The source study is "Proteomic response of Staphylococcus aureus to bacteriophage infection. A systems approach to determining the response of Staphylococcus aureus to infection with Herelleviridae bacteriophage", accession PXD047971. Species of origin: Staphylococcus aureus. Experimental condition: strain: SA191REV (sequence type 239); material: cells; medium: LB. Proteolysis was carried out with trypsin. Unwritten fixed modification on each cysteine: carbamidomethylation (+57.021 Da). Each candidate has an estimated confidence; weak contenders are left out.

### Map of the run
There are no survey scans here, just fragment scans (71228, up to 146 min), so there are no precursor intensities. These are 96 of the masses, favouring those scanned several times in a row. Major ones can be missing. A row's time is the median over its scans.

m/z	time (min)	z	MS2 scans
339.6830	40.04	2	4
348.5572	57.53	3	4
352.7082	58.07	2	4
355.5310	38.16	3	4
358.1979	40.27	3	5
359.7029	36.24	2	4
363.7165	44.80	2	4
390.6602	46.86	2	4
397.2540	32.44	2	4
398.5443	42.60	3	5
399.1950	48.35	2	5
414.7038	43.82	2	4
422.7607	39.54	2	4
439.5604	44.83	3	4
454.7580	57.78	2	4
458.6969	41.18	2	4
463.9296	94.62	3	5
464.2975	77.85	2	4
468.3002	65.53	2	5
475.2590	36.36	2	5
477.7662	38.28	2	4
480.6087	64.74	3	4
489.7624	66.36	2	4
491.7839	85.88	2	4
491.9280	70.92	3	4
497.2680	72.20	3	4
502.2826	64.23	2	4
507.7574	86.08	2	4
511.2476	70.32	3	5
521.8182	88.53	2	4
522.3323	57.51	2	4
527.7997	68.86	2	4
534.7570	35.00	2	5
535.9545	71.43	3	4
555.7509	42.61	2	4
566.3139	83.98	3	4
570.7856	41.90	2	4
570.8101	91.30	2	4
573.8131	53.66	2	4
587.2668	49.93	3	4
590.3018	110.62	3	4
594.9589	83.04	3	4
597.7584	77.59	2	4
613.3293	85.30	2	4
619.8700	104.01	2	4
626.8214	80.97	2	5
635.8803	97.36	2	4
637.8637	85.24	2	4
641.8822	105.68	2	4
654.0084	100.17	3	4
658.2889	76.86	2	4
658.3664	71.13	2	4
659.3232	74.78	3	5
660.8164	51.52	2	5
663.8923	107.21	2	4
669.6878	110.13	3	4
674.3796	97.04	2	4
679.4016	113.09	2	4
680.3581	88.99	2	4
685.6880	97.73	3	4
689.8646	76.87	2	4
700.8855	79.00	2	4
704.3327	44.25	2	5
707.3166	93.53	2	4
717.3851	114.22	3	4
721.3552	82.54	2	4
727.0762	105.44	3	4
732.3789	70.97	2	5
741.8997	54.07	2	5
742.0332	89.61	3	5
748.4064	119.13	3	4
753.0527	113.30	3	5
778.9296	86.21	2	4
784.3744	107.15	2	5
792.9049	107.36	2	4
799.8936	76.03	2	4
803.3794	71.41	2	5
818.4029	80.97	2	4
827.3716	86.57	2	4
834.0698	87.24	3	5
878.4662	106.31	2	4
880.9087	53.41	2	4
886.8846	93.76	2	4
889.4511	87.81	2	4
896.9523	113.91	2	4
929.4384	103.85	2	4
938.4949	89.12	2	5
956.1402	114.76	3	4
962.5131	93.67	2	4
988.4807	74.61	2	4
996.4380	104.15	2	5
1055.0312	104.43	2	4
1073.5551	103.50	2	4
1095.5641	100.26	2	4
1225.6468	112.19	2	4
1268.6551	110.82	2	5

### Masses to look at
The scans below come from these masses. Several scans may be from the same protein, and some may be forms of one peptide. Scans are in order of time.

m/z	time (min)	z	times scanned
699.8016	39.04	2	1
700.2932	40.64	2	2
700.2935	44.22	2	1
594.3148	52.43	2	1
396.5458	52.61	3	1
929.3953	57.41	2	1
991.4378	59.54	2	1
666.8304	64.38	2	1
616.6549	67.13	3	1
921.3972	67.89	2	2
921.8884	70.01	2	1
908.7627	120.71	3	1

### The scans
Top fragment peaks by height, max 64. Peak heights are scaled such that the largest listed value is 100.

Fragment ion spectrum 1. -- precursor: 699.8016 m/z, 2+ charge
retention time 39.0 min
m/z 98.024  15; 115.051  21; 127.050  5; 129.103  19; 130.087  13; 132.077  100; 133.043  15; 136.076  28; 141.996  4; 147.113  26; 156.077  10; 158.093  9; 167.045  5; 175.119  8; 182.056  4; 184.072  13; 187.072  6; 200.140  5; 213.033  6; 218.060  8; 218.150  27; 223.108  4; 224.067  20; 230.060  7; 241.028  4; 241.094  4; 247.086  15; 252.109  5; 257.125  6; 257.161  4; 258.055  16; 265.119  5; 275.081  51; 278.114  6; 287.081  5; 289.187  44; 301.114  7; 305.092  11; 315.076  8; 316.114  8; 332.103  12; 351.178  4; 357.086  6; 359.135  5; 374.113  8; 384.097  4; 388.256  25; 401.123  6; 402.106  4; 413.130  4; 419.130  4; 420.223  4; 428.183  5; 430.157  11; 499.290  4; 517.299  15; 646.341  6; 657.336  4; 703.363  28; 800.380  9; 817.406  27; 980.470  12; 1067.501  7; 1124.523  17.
Explained peaks:
- 129.103: y1-H2O
- 130.087: y1-NH3
- 133.043: imm(C(cam))
- 136.076: imm(Y)
- 147.113: y1
- 187.072: internal GE
- 200.140: y2-H2O
- 218.060: internal CG
- 218.150: y2
- 247.086: a2
- 258.055: b2-NH3
- 275.081: b2
- 278.114: internal YN
- 287.081: internal CGS-H2O
- 289.187: y3
- 301.114: internal NGE
- 305.092: internal CGS
- 315.076: b3-NH3
- 316.114: internal GEE
- 332.103: b3
- 388.256: y4
- 401.123: b4-H2O
- 402.106: b4-NH3
- 430.157: internal NGEE
- 499.290: y5-H2O
- 517.299: y5
- 646.341: y6
- 703.363: y7
- 800.380: y8-NH3
- 817.406: y8
- 980.470: y9
- 1067.501: y10
- 1124.523: y11
Call: NCGSYNGEEVAAK
Match confidence: near certain
Lower-ranked matches: n/a
From: Large ribosomal subunit protein bL32 (rpmF, P66209)

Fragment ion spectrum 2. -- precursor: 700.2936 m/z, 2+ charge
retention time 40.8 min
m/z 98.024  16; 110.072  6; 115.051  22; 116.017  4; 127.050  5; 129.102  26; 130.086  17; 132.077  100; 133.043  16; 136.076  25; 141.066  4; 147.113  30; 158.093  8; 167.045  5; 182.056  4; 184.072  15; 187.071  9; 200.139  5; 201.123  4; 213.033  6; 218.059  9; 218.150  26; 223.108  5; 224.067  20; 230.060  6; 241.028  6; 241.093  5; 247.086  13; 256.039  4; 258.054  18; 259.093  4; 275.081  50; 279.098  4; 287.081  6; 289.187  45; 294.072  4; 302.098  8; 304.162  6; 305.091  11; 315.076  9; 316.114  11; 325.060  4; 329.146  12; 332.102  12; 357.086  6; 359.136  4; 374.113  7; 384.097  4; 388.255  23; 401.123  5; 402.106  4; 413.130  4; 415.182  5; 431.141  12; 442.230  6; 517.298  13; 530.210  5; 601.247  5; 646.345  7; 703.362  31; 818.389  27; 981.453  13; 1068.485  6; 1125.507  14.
Compared with scan 1, this peptide measures about 0.98 Da heavier. Shared peaks include that scan's b3, y1, y2, y3, y4, y5, y6 and y7. Shifted by that mass: scan 1's y8 to 818.389, y9 to 981.453, y10 to 1068.485, y11 to 1125.507.
Explained peaks:
- 129.102: y1-H2O
- 130.086: y1-NH3
- 133.043: imm(C(cam))
- 136.076: imm(Y)
- 147.113: y1
- 187.071: internal GE
- 200.139: y2-H2O
- 201.123: y2-NH3
- 218.059: internal CG
- 218.150: y2
- 247.086: a2
- 258.054: b2-NH3
- 259.093: internal EE
- 275.081: b2
- 279.098: internal YN(deam)
- 287.081: internal CGS-H2O
- 289.187: y3
- 302.098: internal N(deam)GE
- 305.091: internal CGS
- 315.076: b3-NH3
- 316.114: internal GEE
- 332.102: b3
- 388.255: y4
- 401.123: b4-H2O
- 402.106: b4-NH3
- 415.182: internal GEEV
- 431.141: internal N(deam)GEE
- 517.298: y5
- 646.345: y6
- 703.362: y7
- 818.389: y8
- 981.453: y9
- 1068.485: y10
- 1125.507: y11
Call: NCGSYN(deam)GEEVAAK
Match confidence: near certain
Lower-ranked matches: n/a
From: Large ribosomal subunit protein bL32 (rpmF, P66209)

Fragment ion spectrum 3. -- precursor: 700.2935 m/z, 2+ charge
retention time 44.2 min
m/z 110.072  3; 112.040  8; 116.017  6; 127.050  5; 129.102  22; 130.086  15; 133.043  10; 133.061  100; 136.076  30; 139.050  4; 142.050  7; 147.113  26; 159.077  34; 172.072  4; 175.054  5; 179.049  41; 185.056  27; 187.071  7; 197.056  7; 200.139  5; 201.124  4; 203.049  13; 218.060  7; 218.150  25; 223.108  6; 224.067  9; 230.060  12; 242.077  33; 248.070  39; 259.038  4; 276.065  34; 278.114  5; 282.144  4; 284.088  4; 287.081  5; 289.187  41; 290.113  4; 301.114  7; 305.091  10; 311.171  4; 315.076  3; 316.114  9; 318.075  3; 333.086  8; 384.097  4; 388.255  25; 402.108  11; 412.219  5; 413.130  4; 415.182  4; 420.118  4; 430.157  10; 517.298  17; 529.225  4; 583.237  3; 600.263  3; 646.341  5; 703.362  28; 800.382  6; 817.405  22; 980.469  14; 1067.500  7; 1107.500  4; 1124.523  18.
Same precursor as scan 2, but 3 min later. A modification may sit on another residue here, which would move the fragments between the two sites. Shared peaks include scan 2's y1, y2, y3, y4, y5, y6 and y7.
Explained peaks:
- 129.102: y1-H2O
- 130.086: y1-NH3
- 133.043: imm(C(cam))
- 136.076: imm(Y)
- 147.113: y1
- 159.077: internal GE-CO
- 172.072: internal NG
- 187.071: internal GE
- 200.139: y2-H2O
- 201.124: y2-NH3
- 218.060: internal CG
- 218.150: y2
- 248.070: a2
- 259.038: b2-NH3
- 276.065: b2
- 278.114: internal YN
- 289.187: y3
- 301.114: internal NGE
- 305.091: a3
- 315.076: b3-H2O
- 316.114: internal GEE
- 333.086: b3
- 388.255: y4
- 402.108: b4-H2O
- 415.182: internal GEEV
- 420.118: b4
- 430.157: internal NGEE
- 517.298: y5
- 646.341: y6
- 703.362: y7
- 800.382: y8-NH3
- 817.405: y8
- 980.469: y9
- 1067.500: y10
- 1107.500: y11-NH3
- 1124.523: y11
Call: N(deam)CGSYNGEEVAAK
Match confidence: near certain
Lower-ranked matches: n/a
From: Large ribosomal subunit protein bL32 (rpmF, P66209)

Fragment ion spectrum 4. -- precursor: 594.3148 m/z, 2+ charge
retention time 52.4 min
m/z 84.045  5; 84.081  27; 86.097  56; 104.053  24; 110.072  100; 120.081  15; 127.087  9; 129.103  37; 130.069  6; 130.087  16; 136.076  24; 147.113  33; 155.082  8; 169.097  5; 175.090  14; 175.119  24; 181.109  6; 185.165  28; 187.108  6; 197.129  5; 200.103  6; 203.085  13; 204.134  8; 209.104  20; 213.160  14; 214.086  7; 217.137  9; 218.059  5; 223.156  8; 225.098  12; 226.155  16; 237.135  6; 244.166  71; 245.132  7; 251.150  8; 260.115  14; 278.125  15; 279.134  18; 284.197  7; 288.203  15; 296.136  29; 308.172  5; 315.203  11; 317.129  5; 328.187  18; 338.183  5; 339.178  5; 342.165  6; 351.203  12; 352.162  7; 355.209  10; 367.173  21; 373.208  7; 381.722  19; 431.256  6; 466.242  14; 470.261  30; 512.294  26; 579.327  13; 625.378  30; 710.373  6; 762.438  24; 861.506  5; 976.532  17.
Explained peaks:
- 84.081: imm(K-NH3)
- 86.097: imm(L/I)
- 104.053: imm(M)
- 110.072: imm(H)
- 129.103: y1-H2O
- 130.087: y1-NH3
- 136.076: imm(Y)
- 147.113: y1
- 169.097: internal AP
- 181.109: internal HA-CO
- 185.165: internal VL-CO
- 209.104: internal HA
- 213.160: internal VL
- 217.137: internal LM-CO
- 225.098: internal SH
- 226.155: y2-H2O
- 244.166: y2
- 245.132: internal LM
- 278.125: b3-H2O
- 284.197: internal AVL
- 296.136: b3
- 308.172: internal HAV
- 315.203: y3
- 339.178: a4
- 367.173: b4
- 466.242: b5
- 579.327: b6
- 710.373: b7
Call: ASHAVLMYAPK
Match confidence: near certain
Lower-ranked matches: n/a
From: Protein disulfide-isomerase (TMSFP482_22780, A0A5S9I5D7)

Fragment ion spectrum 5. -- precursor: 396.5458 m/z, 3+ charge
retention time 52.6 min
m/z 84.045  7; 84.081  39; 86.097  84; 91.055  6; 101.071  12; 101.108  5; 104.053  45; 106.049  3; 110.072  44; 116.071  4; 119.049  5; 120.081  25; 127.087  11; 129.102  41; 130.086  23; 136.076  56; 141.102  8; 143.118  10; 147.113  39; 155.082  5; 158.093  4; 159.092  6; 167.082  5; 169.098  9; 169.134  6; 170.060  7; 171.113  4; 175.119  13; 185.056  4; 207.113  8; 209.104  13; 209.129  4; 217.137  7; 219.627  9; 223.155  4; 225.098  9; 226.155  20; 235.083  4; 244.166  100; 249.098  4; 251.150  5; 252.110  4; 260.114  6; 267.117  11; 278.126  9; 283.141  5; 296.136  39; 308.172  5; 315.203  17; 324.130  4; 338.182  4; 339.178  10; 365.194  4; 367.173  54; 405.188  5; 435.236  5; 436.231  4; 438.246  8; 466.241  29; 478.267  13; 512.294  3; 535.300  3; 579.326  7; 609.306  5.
The same neutral mass as scan 4, at another charge and at about the same time. Shared peaks include scan 4's b3, b4, b5, b6, y1, y2 and y3.
Explained peaks:
- 84.081: imm(K-NH3)
- 86.097: imm(L/I)
- 101.108: imm(K)
- 104.053: imm(M)
- 110.072: imm(H)
- 129.102: y1-H2O
- 130.086: y1-NH3
- 136.076: imm(Y)
- 141.102: internal AP-CO
- 143.118: internal AV-CO
- 147.113: y1
- 169.098: internal AP
- 171.113: internal AV
- 209.104: internal HA
- 225.098: internal SH
- 226.155: y2-H2O
- 244.166: y2
- 278.126: b3-H2O
- 296.136: b3
- 308.172: internal HAV
- 315.203: y3
- 339.178: a4
- 367.173: b4
- 438.246: a5
- 466.241: b5
- 478.267: y4
- 579.326: b6
- 609.306: y5
Call: ASHAVLMYAPK
Match confidence: near certain
Lower-ranked matches: n/a
From: Protein disulfide-isomerase (TMSFP482_22780, A0A5S9I5D7)

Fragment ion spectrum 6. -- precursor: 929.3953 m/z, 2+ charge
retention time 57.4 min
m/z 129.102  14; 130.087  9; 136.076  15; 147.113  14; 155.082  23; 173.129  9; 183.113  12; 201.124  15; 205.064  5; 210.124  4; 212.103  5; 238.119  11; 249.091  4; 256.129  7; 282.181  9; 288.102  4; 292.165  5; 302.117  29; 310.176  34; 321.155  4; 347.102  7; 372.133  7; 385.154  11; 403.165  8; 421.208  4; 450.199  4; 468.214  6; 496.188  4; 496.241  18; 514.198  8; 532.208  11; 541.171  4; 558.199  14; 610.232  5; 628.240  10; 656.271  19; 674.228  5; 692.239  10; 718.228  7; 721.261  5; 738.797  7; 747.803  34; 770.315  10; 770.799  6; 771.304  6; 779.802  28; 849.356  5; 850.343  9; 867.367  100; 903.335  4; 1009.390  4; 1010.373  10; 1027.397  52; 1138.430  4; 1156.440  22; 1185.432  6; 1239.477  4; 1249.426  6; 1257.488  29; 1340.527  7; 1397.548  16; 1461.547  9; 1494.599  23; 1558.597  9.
Explained peaks:
- 129.102: y1-H2O
- 130.087: y1-NH3
- 136.076: imm(Y)
- 147.113: y1
- 155.082: internal PG
- 173.129: a2
- 183.113: b2-H2O
- 201.124: b2
- 205.064: internal GM(ox)
- 212.103: internal PN
- 249.091: internal M(ox)T
- 282.181: b3-H2O
- 292.165: y2-H2O
- 302.117: internal PGM(ox)
- 310.176: y2
- 347.102: internal CGE
- 372.133: internal CPN
- 403.165: internal PGM(ox)T
- 421.208: y3-H2O
- 496.241: y4
- 514.198: y8²⁺
- 532.208: internal PGM(ox)TE
- 558.199: internal PNCGE
- 656.271: y5
- 692.239: internal PGM(ox)TEC
- 721.261: internal PNCGEY
- 747.803: y13-CH4SO²⁺
- 770.315: y6
- 770.799: y13-H2O²⁺
- 771.304: y13-H2O²⁺ isotope
- 779.802: y13²⁺
- 849.356: y7-H2O
- 850.343: y7-NH3
- 867.367: y7
- 1009.390: y8-H2O
- 1010.373: y8-NH3
- 1027.397: y8
- 1138.430: y9-H2O
- 1156.440: y9
- 1239.477: y10-H2O
- 1257.488: y10
- 1340.527: y11-CH4SO
- 1397.548: y12-CH4SO
- 1461.547: y12
- 1494.599: y13-CH4SO
- 1558.597: y13
Call: ISVPGM(ox)TECPNCGEYK
Match confidence: near certain
Lower-ranked matches: n/a
From: Large ribosomal subunit protein bL32 (rpmF, P66209)

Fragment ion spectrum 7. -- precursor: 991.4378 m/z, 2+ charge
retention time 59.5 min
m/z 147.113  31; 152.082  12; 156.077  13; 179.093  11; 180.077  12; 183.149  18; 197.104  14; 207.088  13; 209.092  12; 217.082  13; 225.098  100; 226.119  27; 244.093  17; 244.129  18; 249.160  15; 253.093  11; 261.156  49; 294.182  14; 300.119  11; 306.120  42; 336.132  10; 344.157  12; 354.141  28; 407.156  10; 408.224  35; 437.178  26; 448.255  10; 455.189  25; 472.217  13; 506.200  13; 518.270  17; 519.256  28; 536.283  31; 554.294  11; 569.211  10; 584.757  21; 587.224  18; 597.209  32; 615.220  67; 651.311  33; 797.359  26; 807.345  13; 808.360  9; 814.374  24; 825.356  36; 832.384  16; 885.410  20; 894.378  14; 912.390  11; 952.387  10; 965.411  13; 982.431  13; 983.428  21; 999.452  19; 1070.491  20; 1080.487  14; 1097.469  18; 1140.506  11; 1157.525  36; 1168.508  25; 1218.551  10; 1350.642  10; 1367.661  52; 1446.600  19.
Explained peaks:
- 147.113: y1
- 197.104: a2
- 207.088: b2-H2O
- 217.082: internal SE
- 225.098: b2
- 244.093: internal DQ
- 244.129: y2-NH3
- 261.156: y2
- 336.132: b3-H2O
- 344.157: internal SANA
- 354.141: b3
- 407.156: internal YDQ
- 408.224: y3
- 437.178: b4-H2O
- 455.189: b4
- 518.270: y4-H2O
- 519.256: y4-NH3
- 536.283: y4
- 554.294: internal PISANA
- 584.757: b11²⁺
- 587.224: a5
- 597.209: b5-H2O
- 615.220: b5
- 651.311: y5
- 797.359: a7
- 807.345: b7-H2O
- 814.374: y6
- 825.356: b7
- 885.410: y7
- 894.378: b8-H2O
- 912.390: b8
- 965.411: b9-H2O
- 982.431: precursor-H2O²⁺
- 983.428: b9
- 999.452: y8
- 1070.491: y9
- 1097.469: b10
- 1140.506: y10-NH3
- 1157.525: y10
- 1168.508: b11
- 1350.642: y12-NH3
- 1367.661: y12
- 1446.600: b13
Call: HSETCPISANAYDQFNK
Match confidence: near certain
Lower-ranked matches: n/a
From: Bacillithiol system redox-active protein YtxJ (ytxJ, A0A6B1RUL4)

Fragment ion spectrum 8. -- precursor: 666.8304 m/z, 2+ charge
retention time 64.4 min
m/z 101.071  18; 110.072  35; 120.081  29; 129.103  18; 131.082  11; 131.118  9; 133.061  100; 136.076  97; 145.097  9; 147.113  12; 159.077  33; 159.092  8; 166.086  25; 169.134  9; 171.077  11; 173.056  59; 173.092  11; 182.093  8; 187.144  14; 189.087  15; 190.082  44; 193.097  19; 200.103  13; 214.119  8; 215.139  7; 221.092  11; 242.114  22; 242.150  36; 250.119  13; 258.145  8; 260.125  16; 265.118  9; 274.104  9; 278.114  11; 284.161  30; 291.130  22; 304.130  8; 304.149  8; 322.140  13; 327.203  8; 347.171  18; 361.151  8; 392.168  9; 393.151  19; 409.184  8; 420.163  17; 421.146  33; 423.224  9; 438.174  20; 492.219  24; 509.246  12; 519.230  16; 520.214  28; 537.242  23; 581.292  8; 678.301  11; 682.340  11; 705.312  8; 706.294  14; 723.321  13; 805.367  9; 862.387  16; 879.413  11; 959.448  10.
Explained peaks:
- 120.081: imm(F)
- 129.103: y1-H2O
- 131.082: a2
- 136.076: imm(Y)
- 147.113: y1
- 159.077: b2
- 242.114: b3-H2O
- 258.145: y2-H2O
- 260.125: b3
- 423.224: y3
- 581.292: y5
- 682.340: y6
- 959.448: y8
Call: TGTINYTSAFEK as its M+1 isotope
Match confidence: very likely
Lower-ranked matches: n/a
From: Acetyltransferase (SAMEA70245418_01794, A0A224AVG3)

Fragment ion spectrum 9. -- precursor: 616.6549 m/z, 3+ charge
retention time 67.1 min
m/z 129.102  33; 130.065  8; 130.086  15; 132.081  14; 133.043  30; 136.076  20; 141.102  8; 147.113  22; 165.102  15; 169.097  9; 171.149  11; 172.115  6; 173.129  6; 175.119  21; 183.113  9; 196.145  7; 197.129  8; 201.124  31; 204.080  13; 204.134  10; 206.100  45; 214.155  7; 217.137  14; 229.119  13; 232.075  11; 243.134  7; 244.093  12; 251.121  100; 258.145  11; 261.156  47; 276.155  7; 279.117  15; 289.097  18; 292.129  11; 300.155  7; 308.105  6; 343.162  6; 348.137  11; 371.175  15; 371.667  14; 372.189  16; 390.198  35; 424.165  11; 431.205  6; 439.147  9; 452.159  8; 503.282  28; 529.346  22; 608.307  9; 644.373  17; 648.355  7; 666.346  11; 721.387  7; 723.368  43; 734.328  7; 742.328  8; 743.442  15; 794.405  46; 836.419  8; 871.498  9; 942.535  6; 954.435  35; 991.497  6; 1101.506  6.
Explained peaks:
- 175.119: y1
- 214.155: a2
- 371.175: b6-H2O²⁺
- 371.667: b6-NH3²⁺
- 529.346: y4
- 644.373: y5
- 742.328: b6-NH3
- 743.442: y6
- 871.498: y7
- 942.535: y8
Call: QIHQHDFAQVDQLIR
Match confidence: very likely
Lower-ranked matches: n/a
From: Acetyltransferase (SAMEA70245418_01794, A0A224AVG3)

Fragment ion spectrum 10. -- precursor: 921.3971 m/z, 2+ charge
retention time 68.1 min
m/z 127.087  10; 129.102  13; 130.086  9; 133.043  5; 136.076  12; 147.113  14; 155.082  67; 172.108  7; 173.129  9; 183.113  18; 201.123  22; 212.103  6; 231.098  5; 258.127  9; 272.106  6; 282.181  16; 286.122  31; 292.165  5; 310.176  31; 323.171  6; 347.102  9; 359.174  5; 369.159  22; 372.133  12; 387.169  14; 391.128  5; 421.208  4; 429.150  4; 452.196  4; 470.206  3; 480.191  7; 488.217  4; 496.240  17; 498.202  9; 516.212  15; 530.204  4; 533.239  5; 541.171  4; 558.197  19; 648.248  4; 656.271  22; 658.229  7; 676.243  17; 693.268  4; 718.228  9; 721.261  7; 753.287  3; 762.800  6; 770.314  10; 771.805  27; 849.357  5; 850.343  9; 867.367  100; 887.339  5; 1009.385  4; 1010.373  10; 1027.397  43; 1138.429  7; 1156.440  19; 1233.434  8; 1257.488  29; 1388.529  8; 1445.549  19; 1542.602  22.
Relative to scan 6, this peptide measures about 16.00 Da lighter. Recurring here: that scan's y2, y4, y5, y6, y7, y8, y9 and y10. Shifted by that mass, divided by the ion's charge: scan 6's y12 to 1445.549, y13 to 1542.602, y13²⁺ to 771.805.
Explained peaks:
- 127.087: internal PG-CO
- 129.102: y1-H2O
- 130.086: y1-NH3
- 133.043: imm(C(cam))
- 136.076: imm(Y)
- 147.113: y1
- 155.082: internal PG
- 173.129: a2
- 183.113: b2-H2O
- 201.123: b2
- 212.103: internal PN
- 231.098: internal TE
- 282.181: b3-H2O
- 286.122: internal PGM
- 292.165: y2-H2O
- 310.176: y2
- 347.102: internal CGE
- 372.133: internal CPN
- 387.169: internal PGMT
- 391.128: internal TEC
- 421.208: y3-H2O
- 496.240: y4
- 516.212: internal PGMTE
- 558.197: internal PNCGE
- 656.271: y5
- 676.243: internal PGMTEC
- 721.261: internal PNCGEY
- 753.287: y6-NH3
- 762.800: y13-H2O²⁺
- 770.314: y6
- 771.805: y13²⁺
- 849.357: y7-H2O
- 850.343: y7-NH3
- 867.367: y7
- 1009.385: y8-H2O
- 1010.373: y8-NH3
- 1027.397: y8
- 1138.429: y9-H2O
- 1156.440: y9
- 1257.488: y10
- 1388.529: y11
- 1445.549: y12
- 1542.602: y13
Call: ISVPGMTECPNCGEYK
Match confidence: near certain
Lower-ranked matches: n/a
From: Large ribosomal subunit protein bL32 (rpmF, P66209)

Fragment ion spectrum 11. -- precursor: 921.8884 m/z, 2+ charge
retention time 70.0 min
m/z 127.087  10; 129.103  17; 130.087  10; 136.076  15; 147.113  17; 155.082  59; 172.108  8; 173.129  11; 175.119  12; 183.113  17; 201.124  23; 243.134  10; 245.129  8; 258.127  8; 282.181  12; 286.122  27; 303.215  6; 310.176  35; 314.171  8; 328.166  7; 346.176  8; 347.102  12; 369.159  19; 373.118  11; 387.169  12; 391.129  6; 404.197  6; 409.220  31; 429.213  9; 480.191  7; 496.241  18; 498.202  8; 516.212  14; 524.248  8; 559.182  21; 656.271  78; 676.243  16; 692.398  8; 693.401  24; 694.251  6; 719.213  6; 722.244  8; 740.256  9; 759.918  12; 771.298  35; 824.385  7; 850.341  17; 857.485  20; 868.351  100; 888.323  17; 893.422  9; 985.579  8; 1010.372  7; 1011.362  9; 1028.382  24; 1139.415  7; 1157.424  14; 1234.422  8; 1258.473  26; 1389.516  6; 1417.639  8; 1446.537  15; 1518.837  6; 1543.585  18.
Against scan 10, the neutral mass is about 0.98 Da heavier. Recurring here: that scan's b2, y1, y2, y4 and y5. Moved by the same mass: scan 10's y6 to 771.298, y7 to 868.351, y8 to 1028.382, y9 to 1157.424, y10 to 1258.473.
Explained peaks:
- 127.087: internal PG-CO
- 129.103: y1-H2O
- 130.087: y1-NH3
- 136.076: imm(Y)
- 147.113: y1
- 155.082: internal PG
- 173.129: a2
- 183.113: b2-H2O
- 201.124: b2
- 282.181: b3-H2O
- 286.122: internal PGM
- 310.176: y2
- 347.102: internal CGE
- 373.118: internal CPN(deam)
- 387.169: internal PGMT
- 391.129: internal TEC
- 496.241: y4
- 516.212: internal PGMTE
- 559.182: internal PN(deam)CGE
- 656.271: y5
- 676.243: internal PGMTEC
- 722.244: internal PN(deam)CGEY
- 771.298: y6
- 850.341: y7-H2O
- 868.351: y7
- 1010.372: y8-H2O
- 1011.362: y8-NH3
- 1028.382: y8
- 1139.415: y9-H2O
- 1157.424: y9
- 1258.473: y10
- 1389.516: y11
- 1446.537: y12
- 1543.585: y13
Call: ISVPGMTECPN(deam)CGEYK
Match confidence: near certain
Lower-ranked matches: n/a
From: Large ribosomal subunit protein bL32 (rpmF, P66209)

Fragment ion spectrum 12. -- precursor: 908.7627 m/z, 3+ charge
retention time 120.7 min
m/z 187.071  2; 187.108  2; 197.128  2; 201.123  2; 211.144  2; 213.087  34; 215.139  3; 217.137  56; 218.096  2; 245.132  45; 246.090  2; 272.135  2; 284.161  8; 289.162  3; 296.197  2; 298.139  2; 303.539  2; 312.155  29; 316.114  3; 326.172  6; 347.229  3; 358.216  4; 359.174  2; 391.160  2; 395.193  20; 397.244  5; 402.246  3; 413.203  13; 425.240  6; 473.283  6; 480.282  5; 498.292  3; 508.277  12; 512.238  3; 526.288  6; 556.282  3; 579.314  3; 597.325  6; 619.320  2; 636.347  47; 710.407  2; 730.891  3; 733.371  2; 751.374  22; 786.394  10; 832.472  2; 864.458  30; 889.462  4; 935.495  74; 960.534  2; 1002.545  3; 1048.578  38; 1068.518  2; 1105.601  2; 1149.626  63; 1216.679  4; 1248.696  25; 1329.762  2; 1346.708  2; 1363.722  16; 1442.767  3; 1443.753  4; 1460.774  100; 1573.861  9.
Explained peaks:
- 201.123: b2
- 397.244: b4
- 786.394: y6
Call: ISVPGMTECPNCGEYKLSHRVCK as its M+2 isotope
Match confidence: toss-up
Lower-ranked matches: n/a
From: Large ribosomal subunit protein bL32 (rpmF, P66209), if the peptide is right

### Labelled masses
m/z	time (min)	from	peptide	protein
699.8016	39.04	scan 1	NCGSYNGEEVAAK	rpmF
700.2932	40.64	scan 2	NCGSYN(deam)GEEVAAK	rpmF
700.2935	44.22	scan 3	N(deam)CGSYNGEEVAAK	rpmF
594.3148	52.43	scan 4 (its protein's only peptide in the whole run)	ASHAVLMYAPK	Protein disulfide-isomerase (A0A5S9I5D7) (rests on one peptide)
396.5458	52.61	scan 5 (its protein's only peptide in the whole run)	ASHAVLMYAPK	Protein disulfide-isomerase (A0A5S9I5D7) (rests on one peptide)
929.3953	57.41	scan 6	ISVPGM(ox)TECPNCGEYK	rpmF
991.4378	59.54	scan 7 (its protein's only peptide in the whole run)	HSETCPISANAYDQFNK	ytxJ (rests on one peptide)
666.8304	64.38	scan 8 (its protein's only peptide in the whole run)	TGTINYTSAFEK as its M+1 isotope	Acetyltransferase (A0A224AVG3) (rests on one peptide)
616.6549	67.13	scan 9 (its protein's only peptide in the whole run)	QIHQHDFAQVDQLIR	Acetyltransferase (A0A224AVG3) (rests on one peptide)
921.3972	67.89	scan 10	ISVPGMTECPNCGEYK	rpmF
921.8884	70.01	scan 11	ISVPGMTECPN(deam)CGEYK	rpmF
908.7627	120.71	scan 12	ISVPGMTECPNCGEYKLSHRVCK as its M+2 isotope (uncertain)	rpmF, if the peptide is right

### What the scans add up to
- Scans 1, 2, 3, 6, 10 and 11: 2 peptides of Large ribosomal subunit protein bL32 (rpmF, P66209). These scans cover residues 22-37 and 45-57 of its 57 residues. Scan 12 may belong here too.
- Scans 8 and 9: 2 peptides of Acetyltransferase (SAMEA70245418_01794, A0A224AVG3). These scans cover residues 5-19 and 164-175 of its 176 residues.